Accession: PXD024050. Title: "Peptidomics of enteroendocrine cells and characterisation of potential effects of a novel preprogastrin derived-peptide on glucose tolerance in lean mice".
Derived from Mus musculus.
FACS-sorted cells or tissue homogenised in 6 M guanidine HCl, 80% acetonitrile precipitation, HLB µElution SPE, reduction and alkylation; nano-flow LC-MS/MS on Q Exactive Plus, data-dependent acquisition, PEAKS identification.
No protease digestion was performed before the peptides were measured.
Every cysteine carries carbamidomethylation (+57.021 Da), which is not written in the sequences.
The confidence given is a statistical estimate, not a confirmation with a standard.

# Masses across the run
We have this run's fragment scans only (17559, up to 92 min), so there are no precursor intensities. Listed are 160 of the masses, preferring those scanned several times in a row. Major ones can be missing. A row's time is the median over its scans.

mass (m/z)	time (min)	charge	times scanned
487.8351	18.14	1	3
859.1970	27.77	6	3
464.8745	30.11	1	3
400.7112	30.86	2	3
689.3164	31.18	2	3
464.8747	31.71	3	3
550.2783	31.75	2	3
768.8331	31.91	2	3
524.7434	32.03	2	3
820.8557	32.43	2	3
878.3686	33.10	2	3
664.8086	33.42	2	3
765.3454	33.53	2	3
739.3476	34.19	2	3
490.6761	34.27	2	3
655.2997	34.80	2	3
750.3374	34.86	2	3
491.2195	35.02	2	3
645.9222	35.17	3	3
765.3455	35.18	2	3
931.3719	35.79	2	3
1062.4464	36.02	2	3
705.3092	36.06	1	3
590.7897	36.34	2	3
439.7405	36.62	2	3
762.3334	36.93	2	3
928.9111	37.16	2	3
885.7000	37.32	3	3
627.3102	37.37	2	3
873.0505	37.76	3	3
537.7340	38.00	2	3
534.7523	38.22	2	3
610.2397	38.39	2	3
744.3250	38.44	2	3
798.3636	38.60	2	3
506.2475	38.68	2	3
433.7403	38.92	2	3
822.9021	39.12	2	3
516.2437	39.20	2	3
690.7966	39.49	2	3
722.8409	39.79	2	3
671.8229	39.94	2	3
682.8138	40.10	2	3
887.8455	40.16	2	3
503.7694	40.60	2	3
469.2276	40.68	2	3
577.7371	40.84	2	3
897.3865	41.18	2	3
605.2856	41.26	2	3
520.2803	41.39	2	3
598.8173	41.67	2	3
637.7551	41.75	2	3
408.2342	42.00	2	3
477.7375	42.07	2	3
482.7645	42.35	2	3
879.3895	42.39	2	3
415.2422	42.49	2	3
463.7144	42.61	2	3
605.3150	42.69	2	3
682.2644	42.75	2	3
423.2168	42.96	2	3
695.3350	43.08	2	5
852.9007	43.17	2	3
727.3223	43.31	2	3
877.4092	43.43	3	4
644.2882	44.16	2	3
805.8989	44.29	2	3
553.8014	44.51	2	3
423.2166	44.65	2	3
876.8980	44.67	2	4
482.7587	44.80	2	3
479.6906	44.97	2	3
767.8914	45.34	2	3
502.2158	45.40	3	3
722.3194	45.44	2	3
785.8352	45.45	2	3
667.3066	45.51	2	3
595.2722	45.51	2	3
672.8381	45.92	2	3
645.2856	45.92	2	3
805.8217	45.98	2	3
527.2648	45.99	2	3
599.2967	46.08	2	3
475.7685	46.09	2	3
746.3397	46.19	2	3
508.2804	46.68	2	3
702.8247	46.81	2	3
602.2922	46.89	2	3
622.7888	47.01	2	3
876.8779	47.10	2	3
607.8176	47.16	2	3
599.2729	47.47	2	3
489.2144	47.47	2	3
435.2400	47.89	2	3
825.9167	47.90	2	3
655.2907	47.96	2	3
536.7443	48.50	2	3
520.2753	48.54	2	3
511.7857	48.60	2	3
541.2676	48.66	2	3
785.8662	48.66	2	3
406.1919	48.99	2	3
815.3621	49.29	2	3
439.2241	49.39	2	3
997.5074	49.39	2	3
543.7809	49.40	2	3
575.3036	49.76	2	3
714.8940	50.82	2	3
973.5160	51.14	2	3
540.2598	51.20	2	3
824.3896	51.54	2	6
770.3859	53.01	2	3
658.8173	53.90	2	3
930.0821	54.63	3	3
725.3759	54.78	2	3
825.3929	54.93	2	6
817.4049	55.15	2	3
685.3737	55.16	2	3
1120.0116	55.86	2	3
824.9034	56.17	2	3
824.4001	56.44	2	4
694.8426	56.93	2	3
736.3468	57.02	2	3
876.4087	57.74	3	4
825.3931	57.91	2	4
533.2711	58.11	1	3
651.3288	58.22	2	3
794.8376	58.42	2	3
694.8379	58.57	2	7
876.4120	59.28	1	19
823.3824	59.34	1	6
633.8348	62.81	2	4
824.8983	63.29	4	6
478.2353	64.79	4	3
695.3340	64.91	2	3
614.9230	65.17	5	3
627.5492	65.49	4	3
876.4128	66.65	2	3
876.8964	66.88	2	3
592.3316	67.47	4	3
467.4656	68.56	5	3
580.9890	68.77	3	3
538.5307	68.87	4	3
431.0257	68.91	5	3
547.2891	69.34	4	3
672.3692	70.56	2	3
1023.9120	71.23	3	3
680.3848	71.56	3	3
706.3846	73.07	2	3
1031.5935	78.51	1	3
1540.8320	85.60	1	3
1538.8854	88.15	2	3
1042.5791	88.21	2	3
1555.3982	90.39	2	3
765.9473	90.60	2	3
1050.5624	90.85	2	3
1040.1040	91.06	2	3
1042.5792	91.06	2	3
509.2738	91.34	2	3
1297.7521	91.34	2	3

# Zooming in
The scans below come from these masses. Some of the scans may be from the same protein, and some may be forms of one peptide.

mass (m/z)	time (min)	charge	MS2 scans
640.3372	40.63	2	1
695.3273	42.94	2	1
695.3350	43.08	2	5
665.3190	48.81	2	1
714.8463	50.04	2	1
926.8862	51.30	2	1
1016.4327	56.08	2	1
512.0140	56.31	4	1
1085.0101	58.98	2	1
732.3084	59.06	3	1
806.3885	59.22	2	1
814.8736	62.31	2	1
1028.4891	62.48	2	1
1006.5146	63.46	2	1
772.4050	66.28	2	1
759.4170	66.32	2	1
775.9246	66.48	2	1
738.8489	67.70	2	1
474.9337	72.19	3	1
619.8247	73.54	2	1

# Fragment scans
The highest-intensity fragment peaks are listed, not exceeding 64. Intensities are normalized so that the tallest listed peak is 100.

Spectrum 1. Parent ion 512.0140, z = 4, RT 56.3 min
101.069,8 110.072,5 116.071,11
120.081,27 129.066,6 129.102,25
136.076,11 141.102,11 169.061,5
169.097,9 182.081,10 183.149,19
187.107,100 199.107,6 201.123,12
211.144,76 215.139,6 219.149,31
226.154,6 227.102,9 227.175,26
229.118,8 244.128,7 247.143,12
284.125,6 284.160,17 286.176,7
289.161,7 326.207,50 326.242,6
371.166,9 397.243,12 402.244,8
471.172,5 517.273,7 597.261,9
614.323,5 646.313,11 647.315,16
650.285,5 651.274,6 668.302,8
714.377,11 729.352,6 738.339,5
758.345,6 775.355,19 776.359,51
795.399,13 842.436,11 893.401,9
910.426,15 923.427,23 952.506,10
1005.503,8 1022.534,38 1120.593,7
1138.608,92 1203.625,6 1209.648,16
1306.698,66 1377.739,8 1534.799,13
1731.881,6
Peptide: GQAGPEGAAPAPEEDKKPKPA (confidence 0.90)
Protein: Hypoxia up-regulated protein 1 (Hyou1, Q9JKR6)
Fragment ions: 187.11 = y2, 1138.61 = y10, 1306.70 = y12, 326.21 = y6-NH3^2, 1209.65 = y11, 169.10 = y2-H2O, 597.26 = b7, 668.30 = b8, 1377.74 = y13, 1120.59 = y10-H2O, 1731.88 = y17, 284.13 = int(GPE), 651.27 = b8-NH3, 650.29 = b8-H2O, 471.17 = int(PEED), 169.06 = b2-NH3

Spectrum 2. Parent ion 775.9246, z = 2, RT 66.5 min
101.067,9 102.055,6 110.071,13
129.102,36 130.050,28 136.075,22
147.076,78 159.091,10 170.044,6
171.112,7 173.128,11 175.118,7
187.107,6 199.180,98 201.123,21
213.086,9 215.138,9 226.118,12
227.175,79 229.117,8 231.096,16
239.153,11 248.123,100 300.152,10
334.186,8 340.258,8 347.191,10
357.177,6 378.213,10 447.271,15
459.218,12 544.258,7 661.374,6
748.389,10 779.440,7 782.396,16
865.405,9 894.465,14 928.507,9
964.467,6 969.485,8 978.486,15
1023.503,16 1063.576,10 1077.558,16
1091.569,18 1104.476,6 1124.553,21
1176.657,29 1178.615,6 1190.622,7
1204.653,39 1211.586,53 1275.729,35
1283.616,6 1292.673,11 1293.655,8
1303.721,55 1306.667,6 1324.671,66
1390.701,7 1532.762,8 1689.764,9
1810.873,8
Peptide: IILSTEDRYIVTQ (confidence 0.99)
Protein: Delta(14)-sterol reductase LBR (Lbr, Q3U9G9)
Fragment ions: 248.12 = y2, 199.18 = a2, 227.18 = b2, 147.08 = y1, 1324.67 = y11, 1303.72 = b11, 1211.59 = y10, 1204.65 = b10, 1275.73 = a11, 1176.66 = a10, 130.05 = y1-NH3, 136.08 = Imm-Y, 1124.55 = y9, 201.12 = int(LS), 1091.57 = b9, 231.10 = y2-NH3, 1023.50 = y8, 894.47 = y7, 173.13 = int(LS-CO), 1063.58 = a9, 347.19 = y3, 928.51 = b8, 340.26 = b3, 779.44 = y6, 102.06 = Imm-E, 1306.67 = y11-H2O

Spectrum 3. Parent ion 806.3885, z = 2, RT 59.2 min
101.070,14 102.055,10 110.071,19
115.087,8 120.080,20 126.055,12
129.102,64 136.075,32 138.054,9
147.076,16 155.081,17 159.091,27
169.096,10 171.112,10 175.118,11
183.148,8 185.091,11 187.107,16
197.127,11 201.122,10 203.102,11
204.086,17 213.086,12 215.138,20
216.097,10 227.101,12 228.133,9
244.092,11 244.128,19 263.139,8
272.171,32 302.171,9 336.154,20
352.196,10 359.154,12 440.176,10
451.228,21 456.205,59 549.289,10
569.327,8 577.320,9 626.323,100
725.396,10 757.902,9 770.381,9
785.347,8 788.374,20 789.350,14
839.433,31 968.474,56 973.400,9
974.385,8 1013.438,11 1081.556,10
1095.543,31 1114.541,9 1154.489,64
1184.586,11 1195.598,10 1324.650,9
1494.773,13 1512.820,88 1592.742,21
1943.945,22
Peptide: WTENIENVPQEPR (confidence 0.99)
Protein: Synemin (Synm, Q70IV5)
Fragment ions: 626.32 = y5, 968.47 = y8, 272.17 = y2, 839.43 = y7, 159.09 = Imm-W, 101.07 = Imm-Q, 175.12 = y1, 725.40 = y6, 1195.60 = y10, 1081.56 = y9, 102.06 = Imm-E, 1324.65 = y11

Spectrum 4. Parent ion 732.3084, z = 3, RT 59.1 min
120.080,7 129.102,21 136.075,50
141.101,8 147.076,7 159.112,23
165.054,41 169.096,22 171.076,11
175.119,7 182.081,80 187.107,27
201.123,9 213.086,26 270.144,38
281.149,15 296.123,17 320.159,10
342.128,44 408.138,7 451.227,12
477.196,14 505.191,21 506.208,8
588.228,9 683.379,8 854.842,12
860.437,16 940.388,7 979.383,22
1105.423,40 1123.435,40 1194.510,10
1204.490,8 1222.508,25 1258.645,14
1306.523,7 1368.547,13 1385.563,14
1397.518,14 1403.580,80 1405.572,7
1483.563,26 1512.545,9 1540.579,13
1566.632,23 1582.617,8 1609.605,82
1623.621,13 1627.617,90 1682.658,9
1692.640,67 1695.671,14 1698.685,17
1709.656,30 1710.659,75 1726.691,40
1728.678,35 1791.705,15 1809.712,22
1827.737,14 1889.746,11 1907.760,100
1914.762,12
Peptide: VSTPDEYPGGHDREDDGSVY (confidence 0.99)
Protein: Synemin (Synm, Q70IV5)
Fragment ions: 1907.76 = y17, 182.08 = y1, 1403.58 = y13, 136.08 = Imm-Y, 342.13 = int(PDE), 270.14 = b3-H2O, 187.11 = b2, 1566.63 = y14, 159.11 = a2, 1809.71 = b17-H2O, 169.10 = b2-H2O, 505.19 = int(PDEY), 281.15 = y2, 1385.56 = y13-H2O, 1827.74 = b17, 1695.67 = y15, 1914.76 = b18, 1889.75 = y17-H2O, 588.23 = y10-NH3^2, 1306.52 = y12, 940.39 = y8, 408.14 = int(DEY)

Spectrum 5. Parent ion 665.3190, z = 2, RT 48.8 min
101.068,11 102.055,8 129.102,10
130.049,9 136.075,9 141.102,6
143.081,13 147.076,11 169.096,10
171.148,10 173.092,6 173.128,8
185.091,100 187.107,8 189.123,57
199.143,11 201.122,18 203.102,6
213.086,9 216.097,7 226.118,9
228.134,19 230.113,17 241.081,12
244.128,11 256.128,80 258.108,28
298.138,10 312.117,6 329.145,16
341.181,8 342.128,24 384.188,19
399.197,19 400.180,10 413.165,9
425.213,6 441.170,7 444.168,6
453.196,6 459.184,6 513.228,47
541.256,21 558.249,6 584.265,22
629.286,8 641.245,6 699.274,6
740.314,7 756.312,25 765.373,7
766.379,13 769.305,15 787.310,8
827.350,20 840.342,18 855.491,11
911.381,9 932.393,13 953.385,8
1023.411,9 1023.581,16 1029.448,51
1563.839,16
Peptide: [Acetyl]-AAAQEADGAGSAVVA (confidence 0.99)
Protein: Putative lipid scramblase CLPTM1 (Clptm1, Q8VBZ3)
Fragment ions: 185.09 = b2, 256.13 = b3, 189.12 = y2, 513.23 = b5, 756.31 = b8, 584.27 = b6, 827.35 = b9, 228.13 = a3, 384.19 = b4, 329.15 = int(AQE), 400.18 = int(AAQE), 953.39 = b11-H2O, 102.06 = Imm-E, 216.10 = int(AGS), 444.17 = int(QEAD)

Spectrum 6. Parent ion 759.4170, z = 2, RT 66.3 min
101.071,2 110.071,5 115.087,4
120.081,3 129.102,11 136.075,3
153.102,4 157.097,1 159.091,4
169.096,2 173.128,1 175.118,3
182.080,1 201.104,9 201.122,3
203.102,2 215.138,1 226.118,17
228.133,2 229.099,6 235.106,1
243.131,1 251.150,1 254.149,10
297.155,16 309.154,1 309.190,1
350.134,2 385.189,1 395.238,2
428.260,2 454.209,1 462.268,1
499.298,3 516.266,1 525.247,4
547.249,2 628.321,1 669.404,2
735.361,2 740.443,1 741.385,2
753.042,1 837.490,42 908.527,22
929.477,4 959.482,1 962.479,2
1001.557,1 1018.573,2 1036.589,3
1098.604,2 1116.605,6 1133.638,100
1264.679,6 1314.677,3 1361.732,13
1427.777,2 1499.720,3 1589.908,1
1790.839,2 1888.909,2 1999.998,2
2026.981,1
Peptide: GVPMPQAPAGLAGPVR (confidence 0.99)
Protein: Small nuclear ribonucleoprotein-associated protein B (Snrpb, P27048)
Fragment ions: 1133.64 = y12, 837.49 = y9, 908.53 = y10, 226.12 = int(PQ), 297.16 = int(PQA), 1361.73 = y14, 129.10 = a2, 254.15 = b3, 201.10 = int(PM-CO), 1116.61 = y12-NH3, 229.10 = int(PM), 1264.68 = y13, 525.25 = int(PMPQA), 499.30 = y5, 1036.59 = y11, 175.12 = y1, 101.07 = Imm-Q, 669.40 = y7, 428.26 = y4, 169.10 = int(AP), 454.21 = int(PMPQ), 157.10 = b2, 385.19 = b4, 740.44 = y8

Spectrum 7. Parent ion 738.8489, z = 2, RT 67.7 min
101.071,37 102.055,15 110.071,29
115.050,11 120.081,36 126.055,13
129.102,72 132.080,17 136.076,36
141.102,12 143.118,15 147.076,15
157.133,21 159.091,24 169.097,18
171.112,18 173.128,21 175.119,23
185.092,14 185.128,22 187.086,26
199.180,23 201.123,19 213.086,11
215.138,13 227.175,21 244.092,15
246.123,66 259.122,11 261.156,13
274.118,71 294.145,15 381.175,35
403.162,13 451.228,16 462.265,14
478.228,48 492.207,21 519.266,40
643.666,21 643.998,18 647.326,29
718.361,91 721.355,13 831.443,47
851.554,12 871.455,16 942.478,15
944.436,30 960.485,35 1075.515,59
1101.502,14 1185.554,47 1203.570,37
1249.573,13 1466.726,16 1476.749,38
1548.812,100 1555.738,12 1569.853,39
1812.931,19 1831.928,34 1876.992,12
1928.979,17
Peptide: SWQDEIAQGTWR (confidence 0.99)
Protein: Synemin (Synm, Q70IV5)
Fragment ions: 718.36 = y6, 274.12 = b2, 246.12 = a2, 1075.52 = y9, 831.44 = y7, 1185.55 = y10-H2O, 519.27 = y4, 1203.57 = y10, 101.07 = Imm-Q, 960.49 = y8, 647.33 = y5, 159.09 = Imm-W, 175.12 = y1, 102.06 = Imm-E, 942.48 = y8-H2O

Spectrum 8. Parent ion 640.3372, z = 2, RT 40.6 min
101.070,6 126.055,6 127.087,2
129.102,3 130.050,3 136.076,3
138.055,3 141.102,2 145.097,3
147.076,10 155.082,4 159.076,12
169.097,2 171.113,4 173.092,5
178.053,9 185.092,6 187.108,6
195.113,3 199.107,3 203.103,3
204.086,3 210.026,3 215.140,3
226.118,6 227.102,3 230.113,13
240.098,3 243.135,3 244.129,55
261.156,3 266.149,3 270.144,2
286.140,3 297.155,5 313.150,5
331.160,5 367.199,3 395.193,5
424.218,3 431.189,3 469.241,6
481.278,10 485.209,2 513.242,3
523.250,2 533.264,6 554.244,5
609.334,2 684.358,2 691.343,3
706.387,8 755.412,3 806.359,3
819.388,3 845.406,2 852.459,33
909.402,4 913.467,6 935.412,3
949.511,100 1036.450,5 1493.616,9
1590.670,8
Peptide: SAATPPASKPQPQ (confidence 0.99)
Protein: Replication protein A 70 kDa DNA-binding subunit (Rpa1, Q8VEE4)
Fragment ions: 949.51 = y9, 244.13 = y2, 852.46 = y8, 230.11 = b3, 159.08 = b2, 147.08 = y1, 481.28 = int(PPASK), 101.07 = Imm-Q, 226.12 = y2-H2O, 469.24 = y4, 331.16 = b4, 173.09 = int(AT), 313.15 = b4-H2O, 155.08 = int(AT-H2O), 171.11 = int(TP-CO), 199.11 = int(TP), 367.20 = int(ATPP), 227.10 = y2-NH3, 755.41 = y7, 130.05 = y1-NH3, 145.10 = int(AT-CO), 195.11 = int(PP), 266.15 = int(PPA), 169.10 = int(PA), 141.10 = int(PA-CO), 609.33 = int(PASKPQ), 270.14 = int(ATP)

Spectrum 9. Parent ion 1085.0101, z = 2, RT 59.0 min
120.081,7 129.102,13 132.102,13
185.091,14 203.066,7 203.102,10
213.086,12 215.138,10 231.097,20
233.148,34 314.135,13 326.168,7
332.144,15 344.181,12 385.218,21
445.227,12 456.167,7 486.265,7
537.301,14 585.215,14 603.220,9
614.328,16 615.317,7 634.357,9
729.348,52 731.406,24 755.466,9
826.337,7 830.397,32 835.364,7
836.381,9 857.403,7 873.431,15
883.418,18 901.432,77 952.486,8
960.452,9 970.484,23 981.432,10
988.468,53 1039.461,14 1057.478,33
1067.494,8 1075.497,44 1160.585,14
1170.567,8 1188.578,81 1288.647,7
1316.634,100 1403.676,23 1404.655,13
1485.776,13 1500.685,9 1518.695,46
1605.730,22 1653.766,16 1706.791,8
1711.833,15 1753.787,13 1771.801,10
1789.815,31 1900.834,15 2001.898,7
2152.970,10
Peptide: RLDTQDTASSLQSDSTTETI (confidence 0.99)
Protein: Synemin (Synm, Q70IV5)
Fragment ions: 1316.63 = b12, 1188.58 = b11, 901.43 = b8, 988.47 = b9, 729.35 = b6, 1518.70 = b14, 1075.50 = b10, 233.15 = y2, 1057.48 = b10-H2O, 830.40 = b7, 1789.82 = b17-H2O, 1403.68 = b13, 1605.73 = b15, 385.22 = b3, 231.10 = int(TE), 883.42 = b8-H2O, 614.33 = b5, 332.14 = int(TTE), 1160.59 = a11, 185.09 = int(TT-H2O), 132.10 = y1, 314.14 = int(TTE-H2O), 445.23 = y4-H2O, 213.09 = int(TE-H2O), 344.18 = y3-H2O, 215.14 = y2-H2O, 203.10 = int(TT), 981.43 = y9, 1500.69 = b14-H2O, 1170.57 = b11-H2O, 1706.79 = b16, 835.36 = y8-H2O, 1288.65 = a12, 203.07 = int(SD), 486.27 = b4

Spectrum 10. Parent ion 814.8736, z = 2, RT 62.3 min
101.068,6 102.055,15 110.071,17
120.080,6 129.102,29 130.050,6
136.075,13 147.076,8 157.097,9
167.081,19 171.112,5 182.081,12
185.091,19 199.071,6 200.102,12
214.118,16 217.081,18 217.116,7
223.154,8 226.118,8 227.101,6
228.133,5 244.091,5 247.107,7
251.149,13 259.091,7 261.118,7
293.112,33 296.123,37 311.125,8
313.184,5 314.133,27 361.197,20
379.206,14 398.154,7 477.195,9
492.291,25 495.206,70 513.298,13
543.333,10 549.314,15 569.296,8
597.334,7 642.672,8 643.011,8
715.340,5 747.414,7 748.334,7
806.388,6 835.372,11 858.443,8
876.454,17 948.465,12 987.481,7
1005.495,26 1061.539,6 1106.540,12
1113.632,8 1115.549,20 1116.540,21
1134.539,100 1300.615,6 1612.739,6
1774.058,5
Peptide: HIQIGPTEEEPSEY (confidence 0.99)
Protein: Synemin (Synm, Q70IV5)
Fragment ions: 1134.54 = b10, 495.21 = y4, 296.12 = int(EPS-H2O), 293.11 = y2-H2O, 314.13 = int(EPS), 1005.50 = b9, 492.29 = b4, 361.20 = b3-H2O, 167.08 = int(PS-H2O), 185.09 = int(PS), 217.08 = int(SE), 110.07 = Imm-H, 876.45 = b8, 549.31 = b5, 102.06 = Imm-E, 379.21 = b3, 136.08 = Imm-Y, 251.15 = b2, 182.08 = y1, 1106.54 = a10, 477.20 = y4-H2O, 157.10 = int(PS-CO), 311.13 = y2, 223.15 = a2, 858.44 = b8-H2O, 987.48 = b9-H2O, 398.15 = y3, 747.41 = b7, 259.09 = int(EE), 199.07 = int(SE-H2O), 227.10 = int(EP), 1300.62 = b12-H2O, 171.11 = int(IG)

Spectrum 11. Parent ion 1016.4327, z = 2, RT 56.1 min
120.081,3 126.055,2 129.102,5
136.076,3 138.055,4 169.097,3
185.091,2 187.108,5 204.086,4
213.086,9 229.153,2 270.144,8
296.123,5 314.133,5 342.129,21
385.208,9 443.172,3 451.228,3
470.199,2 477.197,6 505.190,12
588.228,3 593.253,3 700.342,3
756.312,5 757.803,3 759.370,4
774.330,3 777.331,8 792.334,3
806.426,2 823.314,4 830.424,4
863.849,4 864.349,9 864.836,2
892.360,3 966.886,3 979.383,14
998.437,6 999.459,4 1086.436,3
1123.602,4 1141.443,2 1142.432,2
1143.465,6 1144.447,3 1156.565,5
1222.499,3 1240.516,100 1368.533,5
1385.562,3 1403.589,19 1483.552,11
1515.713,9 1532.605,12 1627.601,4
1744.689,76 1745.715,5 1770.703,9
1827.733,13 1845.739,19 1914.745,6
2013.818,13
Against scan 4, this peptide measures about 163.05 Da lighter. Shared peaks include that scan's b2, b17 and b18. Shifted by that mass: scan 4's y8 to 777.33 (y7 here), y12 to 1143.47 (y11 here), y13 to 1240.52 (y12 here), y14 to 1403.59 (y13 here), y15 to 1532.61 (y14 here).
Peptide: VSTPDEYPGGHDREDDGSV (confidence 0.99)
Protein: Synemin (Synm, Q70IV5)
Fragment ions: 1240.52 = y12, 1744.69 = y16, 342.13 = int(PDE), 1403.59 = y13, 1845.74 = y17, 1827.73 = b17, 1532.61 = y14, 505.19 = int(PDEY), 385.21 = b4, 213.09 = int(PD), 1770.70 = b16, 864.35 = y16-NH3^2, 270.14 = b3-H2O, 777.33 = y7, 1143.47 = y11, 1914.75 = b18, 187.11 = b2, 296.12 = int(TPD-H2O), 314.13 = int(TPD), 863.85 = y16-H2O^2, 966.89 = y18^2, 1086.44 = y10, 136.08 = Imm-Y, 1222.50 = y12-H2O, 169.10 = b2-H2O, 774.33 = b7-H2O, 443.17 = int(TPDE), 892.36 = y8, 1385.56 = y13-H2O, 757.80 = y14-H2O^2, 792.33 = b7, 185.09 = int(PD-CO)

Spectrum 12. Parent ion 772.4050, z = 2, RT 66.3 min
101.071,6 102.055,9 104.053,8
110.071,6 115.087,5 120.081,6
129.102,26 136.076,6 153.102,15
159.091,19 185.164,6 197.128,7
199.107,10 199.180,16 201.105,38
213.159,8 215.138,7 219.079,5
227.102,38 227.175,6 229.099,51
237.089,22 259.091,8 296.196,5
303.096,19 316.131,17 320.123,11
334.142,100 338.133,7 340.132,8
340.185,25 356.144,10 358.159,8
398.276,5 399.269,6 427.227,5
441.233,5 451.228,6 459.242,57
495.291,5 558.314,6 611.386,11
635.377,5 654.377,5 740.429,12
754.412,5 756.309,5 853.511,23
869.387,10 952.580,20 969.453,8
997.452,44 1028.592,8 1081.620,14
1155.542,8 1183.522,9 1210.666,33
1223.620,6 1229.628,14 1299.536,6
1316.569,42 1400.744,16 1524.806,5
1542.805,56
Peptide: AKVVNVEIVEEPMS (confidence 0.99)
Protein: Synemin (Synm, Q70IV5)
Fragment ions: 334.14 = y3, 1210.67 = b11, 853.51 = b8, 237.09 = y2, 952.58 = b9, 316.13 = y3-H2O, 1081.62 = b10, 740.43 = b7, 611.39 = b6, 356.14 = int(EEP), 102.06 = Imm-E, 104.05 = Imm-M, 358.16 = int(VEE), 338.13 = int(EEP-H2O), 398.28 = b4, 219.08 = y2-H2O, 495.29 = b5-NH3

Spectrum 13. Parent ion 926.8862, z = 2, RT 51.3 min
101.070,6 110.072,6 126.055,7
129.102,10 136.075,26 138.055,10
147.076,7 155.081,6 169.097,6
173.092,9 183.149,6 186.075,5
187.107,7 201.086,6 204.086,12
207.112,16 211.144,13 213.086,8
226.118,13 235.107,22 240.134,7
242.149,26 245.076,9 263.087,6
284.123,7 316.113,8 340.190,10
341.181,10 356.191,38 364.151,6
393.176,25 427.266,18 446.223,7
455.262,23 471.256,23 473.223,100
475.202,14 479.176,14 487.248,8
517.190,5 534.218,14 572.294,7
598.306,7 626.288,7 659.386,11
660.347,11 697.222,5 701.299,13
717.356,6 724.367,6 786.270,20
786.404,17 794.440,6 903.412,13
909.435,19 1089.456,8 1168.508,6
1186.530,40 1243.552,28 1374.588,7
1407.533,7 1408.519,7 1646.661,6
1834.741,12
Peptide: YAEDMGPGEGERDPAATS (confidence 0.99)
Protein: P2X purinoceptor 1 (P2rx1, P51576)
Fragment ions: 1186.53 = y12, 1243.55 = y13, 136.08 = Imm-Y, 235.11 = b2, 207.11 = a2, 479.18 = b4, 903.41 = y9, 341.18 = int(PAAT), 316.11 = int(AED), 240.13 = int(PAA), 1407.53 = b13, 284.12 = int(PGE), 446.22 = y5, 1374.59 = y14, 626.29 = int(PGEGER), 717.36 = y7, 1168.51 = y12-H2O, 364.15 = b3, 1646.66 = b16

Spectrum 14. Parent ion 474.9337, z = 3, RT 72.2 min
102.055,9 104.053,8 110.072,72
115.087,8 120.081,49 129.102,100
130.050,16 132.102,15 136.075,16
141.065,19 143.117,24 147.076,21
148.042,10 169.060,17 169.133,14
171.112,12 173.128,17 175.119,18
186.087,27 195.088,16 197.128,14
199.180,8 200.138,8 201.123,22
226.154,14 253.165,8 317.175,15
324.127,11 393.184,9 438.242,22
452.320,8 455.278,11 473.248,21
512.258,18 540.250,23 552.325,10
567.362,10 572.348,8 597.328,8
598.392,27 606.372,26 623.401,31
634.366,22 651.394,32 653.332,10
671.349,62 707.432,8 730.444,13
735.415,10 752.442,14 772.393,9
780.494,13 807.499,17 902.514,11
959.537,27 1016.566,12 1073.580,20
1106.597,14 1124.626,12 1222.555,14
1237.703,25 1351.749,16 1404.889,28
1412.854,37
Peptide: ANLRPVTPTHGFL (confidence 0.99)
Protein: Synemin (Synm, Q70IV5)
Fragment ions: 110.07 = Imm-H, 671.35 = y6, 120.08 = Imm-F, 651.39 = b6, 623.40 = a6, 186.09 = b2, 1237.70 = y11, 438.24 = b4-NH3, 634.37 = b6-NH3, 473.25 = y4, 169.06 = b2-NH3, 1351.75 = y12, 132.10 = y1, 752.44 = b7, 1106.60 = y10-H2O, 1124.63 = y10, 455.28 = b4, 735.42 = b7-NH3, 552.33 = b5, 653.33 = y6-H2O, 772.39 = y7, 393.18 = int(PTHG)

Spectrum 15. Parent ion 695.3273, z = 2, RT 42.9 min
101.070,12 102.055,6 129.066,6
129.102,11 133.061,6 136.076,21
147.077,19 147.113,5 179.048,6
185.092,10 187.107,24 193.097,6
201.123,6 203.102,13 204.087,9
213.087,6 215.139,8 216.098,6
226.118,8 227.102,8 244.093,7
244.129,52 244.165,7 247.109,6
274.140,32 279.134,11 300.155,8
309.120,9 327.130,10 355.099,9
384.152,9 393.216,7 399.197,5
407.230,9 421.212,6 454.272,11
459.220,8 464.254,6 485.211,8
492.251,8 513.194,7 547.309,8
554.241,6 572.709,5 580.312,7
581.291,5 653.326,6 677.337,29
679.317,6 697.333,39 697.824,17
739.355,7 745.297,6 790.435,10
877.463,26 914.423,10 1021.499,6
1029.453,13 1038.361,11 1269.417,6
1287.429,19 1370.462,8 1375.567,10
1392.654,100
Peptide: [Gln->pyro-Glu]-QSQGESGSVSVDVK (confidence 0.90)
Protein: Synemin (Synm, Q70IV5)
Fragment ions: 877.46 = y9, 1029.45 = b11, 101.07 = Imm-Q, 129.10 = y1-H2O, 327.13 = b3, 790.44 = y8, 309.12 = b3-H2O, 384.15 = b4, 547.31 = y5, 513.19 = b5, 102.06 = Imm-E, 147.11 = y1

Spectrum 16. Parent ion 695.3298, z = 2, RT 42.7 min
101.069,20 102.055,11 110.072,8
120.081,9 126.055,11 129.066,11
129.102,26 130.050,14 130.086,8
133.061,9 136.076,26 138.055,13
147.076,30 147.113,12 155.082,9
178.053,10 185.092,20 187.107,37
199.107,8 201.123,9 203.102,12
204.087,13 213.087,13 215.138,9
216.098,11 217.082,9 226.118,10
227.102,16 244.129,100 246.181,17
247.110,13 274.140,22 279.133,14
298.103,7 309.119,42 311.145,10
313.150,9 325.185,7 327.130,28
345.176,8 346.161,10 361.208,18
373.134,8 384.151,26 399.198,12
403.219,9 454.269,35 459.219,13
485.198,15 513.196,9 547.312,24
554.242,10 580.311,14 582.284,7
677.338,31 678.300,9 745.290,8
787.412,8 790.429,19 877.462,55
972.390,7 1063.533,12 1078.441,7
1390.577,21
The same precursor as scan 15 and at about the same time. The peaks in common include scan 15's b3, b4, b5, y1, y5, y8 and y9.
Peptide: [Gln->pyro-Glu]-QSQGESGSVSVDVK (confidence 0.99)
Protein: Synemin (Synm, Q70IV5)
Fragment ions: 244.13 = int(GSV), 877.46 = y9, 309.12 = b3-H2O, 327.13 = b3, 129.10 = y1-H2O, 384.15 = b4, 547.31 = y5, 274.14 = int(SVS), 101.07 = Imm-Q, 790.43 = y8, 361.21 = y3, 246.18 = y2, 485.20 = a5, 147.11 = y1, 1063.53 = y11, 102.06 = Imm-E, 226.12 = int(GSV-H2O), 513.20 = b5, 130.09 = y1-NH3

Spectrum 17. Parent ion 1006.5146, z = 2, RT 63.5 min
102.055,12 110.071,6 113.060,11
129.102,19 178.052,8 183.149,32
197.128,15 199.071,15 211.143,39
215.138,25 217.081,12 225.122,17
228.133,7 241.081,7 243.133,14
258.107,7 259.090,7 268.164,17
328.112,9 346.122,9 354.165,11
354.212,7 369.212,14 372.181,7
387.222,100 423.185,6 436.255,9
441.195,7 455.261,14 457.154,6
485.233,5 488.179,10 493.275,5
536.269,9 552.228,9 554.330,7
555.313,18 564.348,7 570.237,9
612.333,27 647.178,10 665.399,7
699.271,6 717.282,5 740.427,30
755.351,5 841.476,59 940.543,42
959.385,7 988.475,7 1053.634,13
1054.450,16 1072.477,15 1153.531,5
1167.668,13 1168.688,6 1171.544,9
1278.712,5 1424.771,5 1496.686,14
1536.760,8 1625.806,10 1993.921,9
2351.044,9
Peptide: EIESEEQNLVTKGPAPLGT (confidence 0.98)
Protein: Delta(14)-sterol reductase LBR (Lbr, Q3U9G9)
Fragment ions: 387.22 = y4, 841.48 = y9, 940.54 = y10, 211.14 = int(PL), 183.15 = int(PL-CO), 740.43 = y8, 612.33 = y7, 215.14 = a2, 555.31 = y6, 225.12 = b2-H2O, 268.16 = int(PLG), 1072.48 = b9, 199.07 = int(ES-H2O), 455.26 = int(QNLV), 369.21 = y4-H2O, 243.13 = b2, 1167.67 = y12, 1053.63 = y11, 217.08 = int(ES), 102.06 = a1, 354.17 = b3-H2O, 1625.81 = b15, 328.11 = int(ESE-H2O), 346.12 = int(ESE), 436.26 = int(PAPLG), 1171.54 = b10, 570.24 = b5-H2O, 1536.76 = b14-H2O, 258.11 = int(EQ), 441.20 = b4-H2O, 259.09 = int(EE), 241.08 = int(EE-H2O), 354.21 = int(KGPA), 228.13 = int(NL), 959.39 = b8, 1153.53 = b10-H2O, 485.23 = int(EQNL), 1424.77 = y14, 1278.71 = y13-NH3

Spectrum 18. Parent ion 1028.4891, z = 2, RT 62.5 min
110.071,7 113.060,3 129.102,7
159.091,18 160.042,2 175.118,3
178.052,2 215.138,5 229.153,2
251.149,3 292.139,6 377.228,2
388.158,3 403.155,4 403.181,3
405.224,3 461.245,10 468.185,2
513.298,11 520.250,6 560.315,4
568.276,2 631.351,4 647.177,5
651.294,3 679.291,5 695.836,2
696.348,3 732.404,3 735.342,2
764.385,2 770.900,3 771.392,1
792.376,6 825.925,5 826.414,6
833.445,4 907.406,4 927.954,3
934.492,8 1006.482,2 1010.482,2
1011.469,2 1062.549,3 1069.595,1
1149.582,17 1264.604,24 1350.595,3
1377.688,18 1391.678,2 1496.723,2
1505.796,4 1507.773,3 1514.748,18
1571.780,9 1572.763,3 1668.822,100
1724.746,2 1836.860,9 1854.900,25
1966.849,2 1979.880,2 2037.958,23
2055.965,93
Peptide: SNWPGHLDSQTTTAVGSAAR (confidence 0.90)
Protein: Synemin (Synm, Q70IV5)
Fragment ions: 1668.82 = y17, 2055.97 = p, 1854.90 = y18, 1264.60 = y13, 1514.75 = y15, 1377.69 = y14, 159.09 = Imm-W, 1149.58 = y12, 461.25 = y5, 1571.78 = y16, 934.49 = y10, 110.07 = Imm-H, 292.14 = int(PGH), 520.25 = int(PGHLD), 792.38 = b7, 679.29 = b6, 631.35 = y7, 560.32 = y6, 833.45 = y9, 907.41 = b8, 175.12 = y1, 405.22 = int(PGHL), 388.16 = b3, 651.29 = a6, 927.95 = y18^2, 251.15 = int(HL), 1062.55 = y11, 764.39 = a7, 468.19 = b4-NH3

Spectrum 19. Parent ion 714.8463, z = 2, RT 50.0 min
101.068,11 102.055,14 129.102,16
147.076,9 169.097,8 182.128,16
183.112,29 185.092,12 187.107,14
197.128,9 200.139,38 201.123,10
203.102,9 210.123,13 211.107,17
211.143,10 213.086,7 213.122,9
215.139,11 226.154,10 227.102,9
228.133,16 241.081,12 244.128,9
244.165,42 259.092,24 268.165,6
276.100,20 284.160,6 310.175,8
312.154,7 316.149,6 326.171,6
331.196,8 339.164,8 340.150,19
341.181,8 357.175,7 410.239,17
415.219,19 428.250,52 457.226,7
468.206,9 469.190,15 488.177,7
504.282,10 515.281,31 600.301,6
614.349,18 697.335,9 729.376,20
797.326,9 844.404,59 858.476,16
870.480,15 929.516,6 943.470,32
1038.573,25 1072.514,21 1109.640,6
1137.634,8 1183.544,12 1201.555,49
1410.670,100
Peptide: QVEEVDDVSPSPK (confidence 0.99)
Protein: Synemin (Synm, Q70IV5)
Fragment ions: 844.40 = y8, 428.25 = y4, 1201.56 = y11, 244.17 = y2, 200.14 = a2, 943.47 = y9, 515.28 = y5, 259.09 = int(EE), 1072.51 = y10, 729.38 = y7, 340.15 = b3-NH3, 614.35 = y6, 410.24 = y4-H2O, 211.11 = b2-NH3, 129.10 = y1-H2O, 228.13 = b2, 469.19 = b4-NH3, 187.11 = int(VS), 102.06 = Imm-E, 210.12 = b2-H2O, 241.08 = int(EE-H2O), 1183.54 = y11-H2O, 185.09 = int(SP), 226.15 = y2-H2O, 468.21 = b4-H2O, 797.33 = b7-H2O, 169.10 = int(VS-H2O), 339.16 = b3-H2O, 331.20 = y3, 457.23 = int(VEEV), 357.18 = b3, 284.16 = int(VSP)

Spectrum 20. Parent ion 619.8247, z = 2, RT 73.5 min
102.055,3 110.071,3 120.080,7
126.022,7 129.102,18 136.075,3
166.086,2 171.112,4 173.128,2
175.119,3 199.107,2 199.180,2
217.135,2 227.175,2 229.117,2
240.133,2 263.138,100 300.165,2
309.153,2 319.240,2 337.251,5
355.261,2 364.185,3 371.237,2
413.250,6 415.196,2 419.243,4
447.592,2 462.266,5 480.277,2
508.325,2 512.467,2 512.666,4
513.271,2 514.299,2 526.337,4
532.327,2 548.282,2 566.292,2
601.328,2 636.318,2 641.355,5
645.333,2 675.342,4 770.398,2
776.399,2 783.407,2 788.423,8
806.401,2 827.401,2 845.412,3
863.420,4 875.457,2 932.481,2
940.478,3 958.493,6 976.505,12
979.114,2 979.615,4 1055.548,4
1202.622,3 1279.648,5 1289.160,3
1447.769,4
Peptide: IGGGKIDFSTPF (confidence 0.99)
Protein: Synemin (Synm, Q70IV5)
Fragment ions: 263.14 = y2, 976.51 = b10, 788.42 = b8, 120.08 = Imm-F, 413.25 = b5, 958.49 = b10-H2O, 641.36 = b7, 171.11 = b2, 526.34 = b6, 1055.55 = b11-H2O, 364.19 = y3, 166.09 = y1, 875.46 = b9, 508.33 = b6-H2O, 300.17 = int(GGGK), 199.11 = int(TP), 229.12 = int(ID)

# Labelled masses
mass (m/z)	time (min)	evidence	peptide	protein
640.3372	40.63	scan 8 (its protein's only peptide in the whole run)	SAATPPASKPQPQ	Rpa1 (rests on one peptide)
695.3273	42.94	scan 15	[Gln->pyro-Glu]-QSQGESGSVSVDVK	Synm
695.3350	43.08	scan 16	[Gln->pyro-Glu]-QSQGESGSVSVDVK	Synm
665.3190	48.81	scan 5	[Acetyl]-AAAQEADGAGSAVVA	Clptm1
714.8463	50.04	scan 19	QVEEVDDVSPSPK	Synm
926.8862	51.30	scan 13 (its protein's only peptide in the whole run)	YAEDMGPGEGERDPAATS	P2rx1 (rests on one peptide)
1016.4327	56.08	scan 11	VSTPDEYPGGHDREDDGSV	Synm
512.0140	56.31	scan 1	GQAGPEGAAPAPEEDKKPKPA	Hyou1
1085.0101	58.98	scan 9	RLDTQDTASSLQSDSTTETI	Synm
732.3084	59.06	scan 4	VSTPDEYPGGHDREDDGSVY	Synm
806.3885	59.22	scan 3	WTENIENVPQEPR	Synm
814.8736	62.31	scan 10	HIQIGPTEEEPSEY	Synm
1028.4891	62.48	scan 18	SNWPGHLDSQTTTAVGSAAR	Synm
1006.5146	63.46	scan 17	EIESEEQNLVTKGPAPLGT	Lbr
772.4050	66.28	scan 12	AKVVNVEIVEEPMS	Synm
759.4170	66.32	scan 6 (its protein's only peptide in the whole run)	GVPMPQAPAGLAGPVR	Snrpb (rests on one peptide)
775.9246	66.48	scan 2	IILSTEDRYIVTQ	Lbr
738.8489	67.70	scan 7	SWQDEIAQGTWR	Synm
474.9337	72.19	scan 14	ANLRPVTPTHGFL	Synm
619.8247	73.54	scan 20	IGGGKIDFSTPF	Synm

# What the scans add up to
- Scans 2 and 17: 2 peptides of Delta(14)-sterol reductase LBR (Lbr, Q3U9G9). These scans cover residues 163-175 and 189-207 of its 626 residues.
- Scans 3, 4, 7, 9, 10, 11, 12, 14, 15, 16, 18, 19 and 20: 12 peptides of Synemin (Synm, Q70IV5). These scans cover residues 326-338, 376-395, 424-436, 621-640, 743-756, 758-782, 832-851, 865-876, 974-987 and 1393-1406 of its 1561 residues.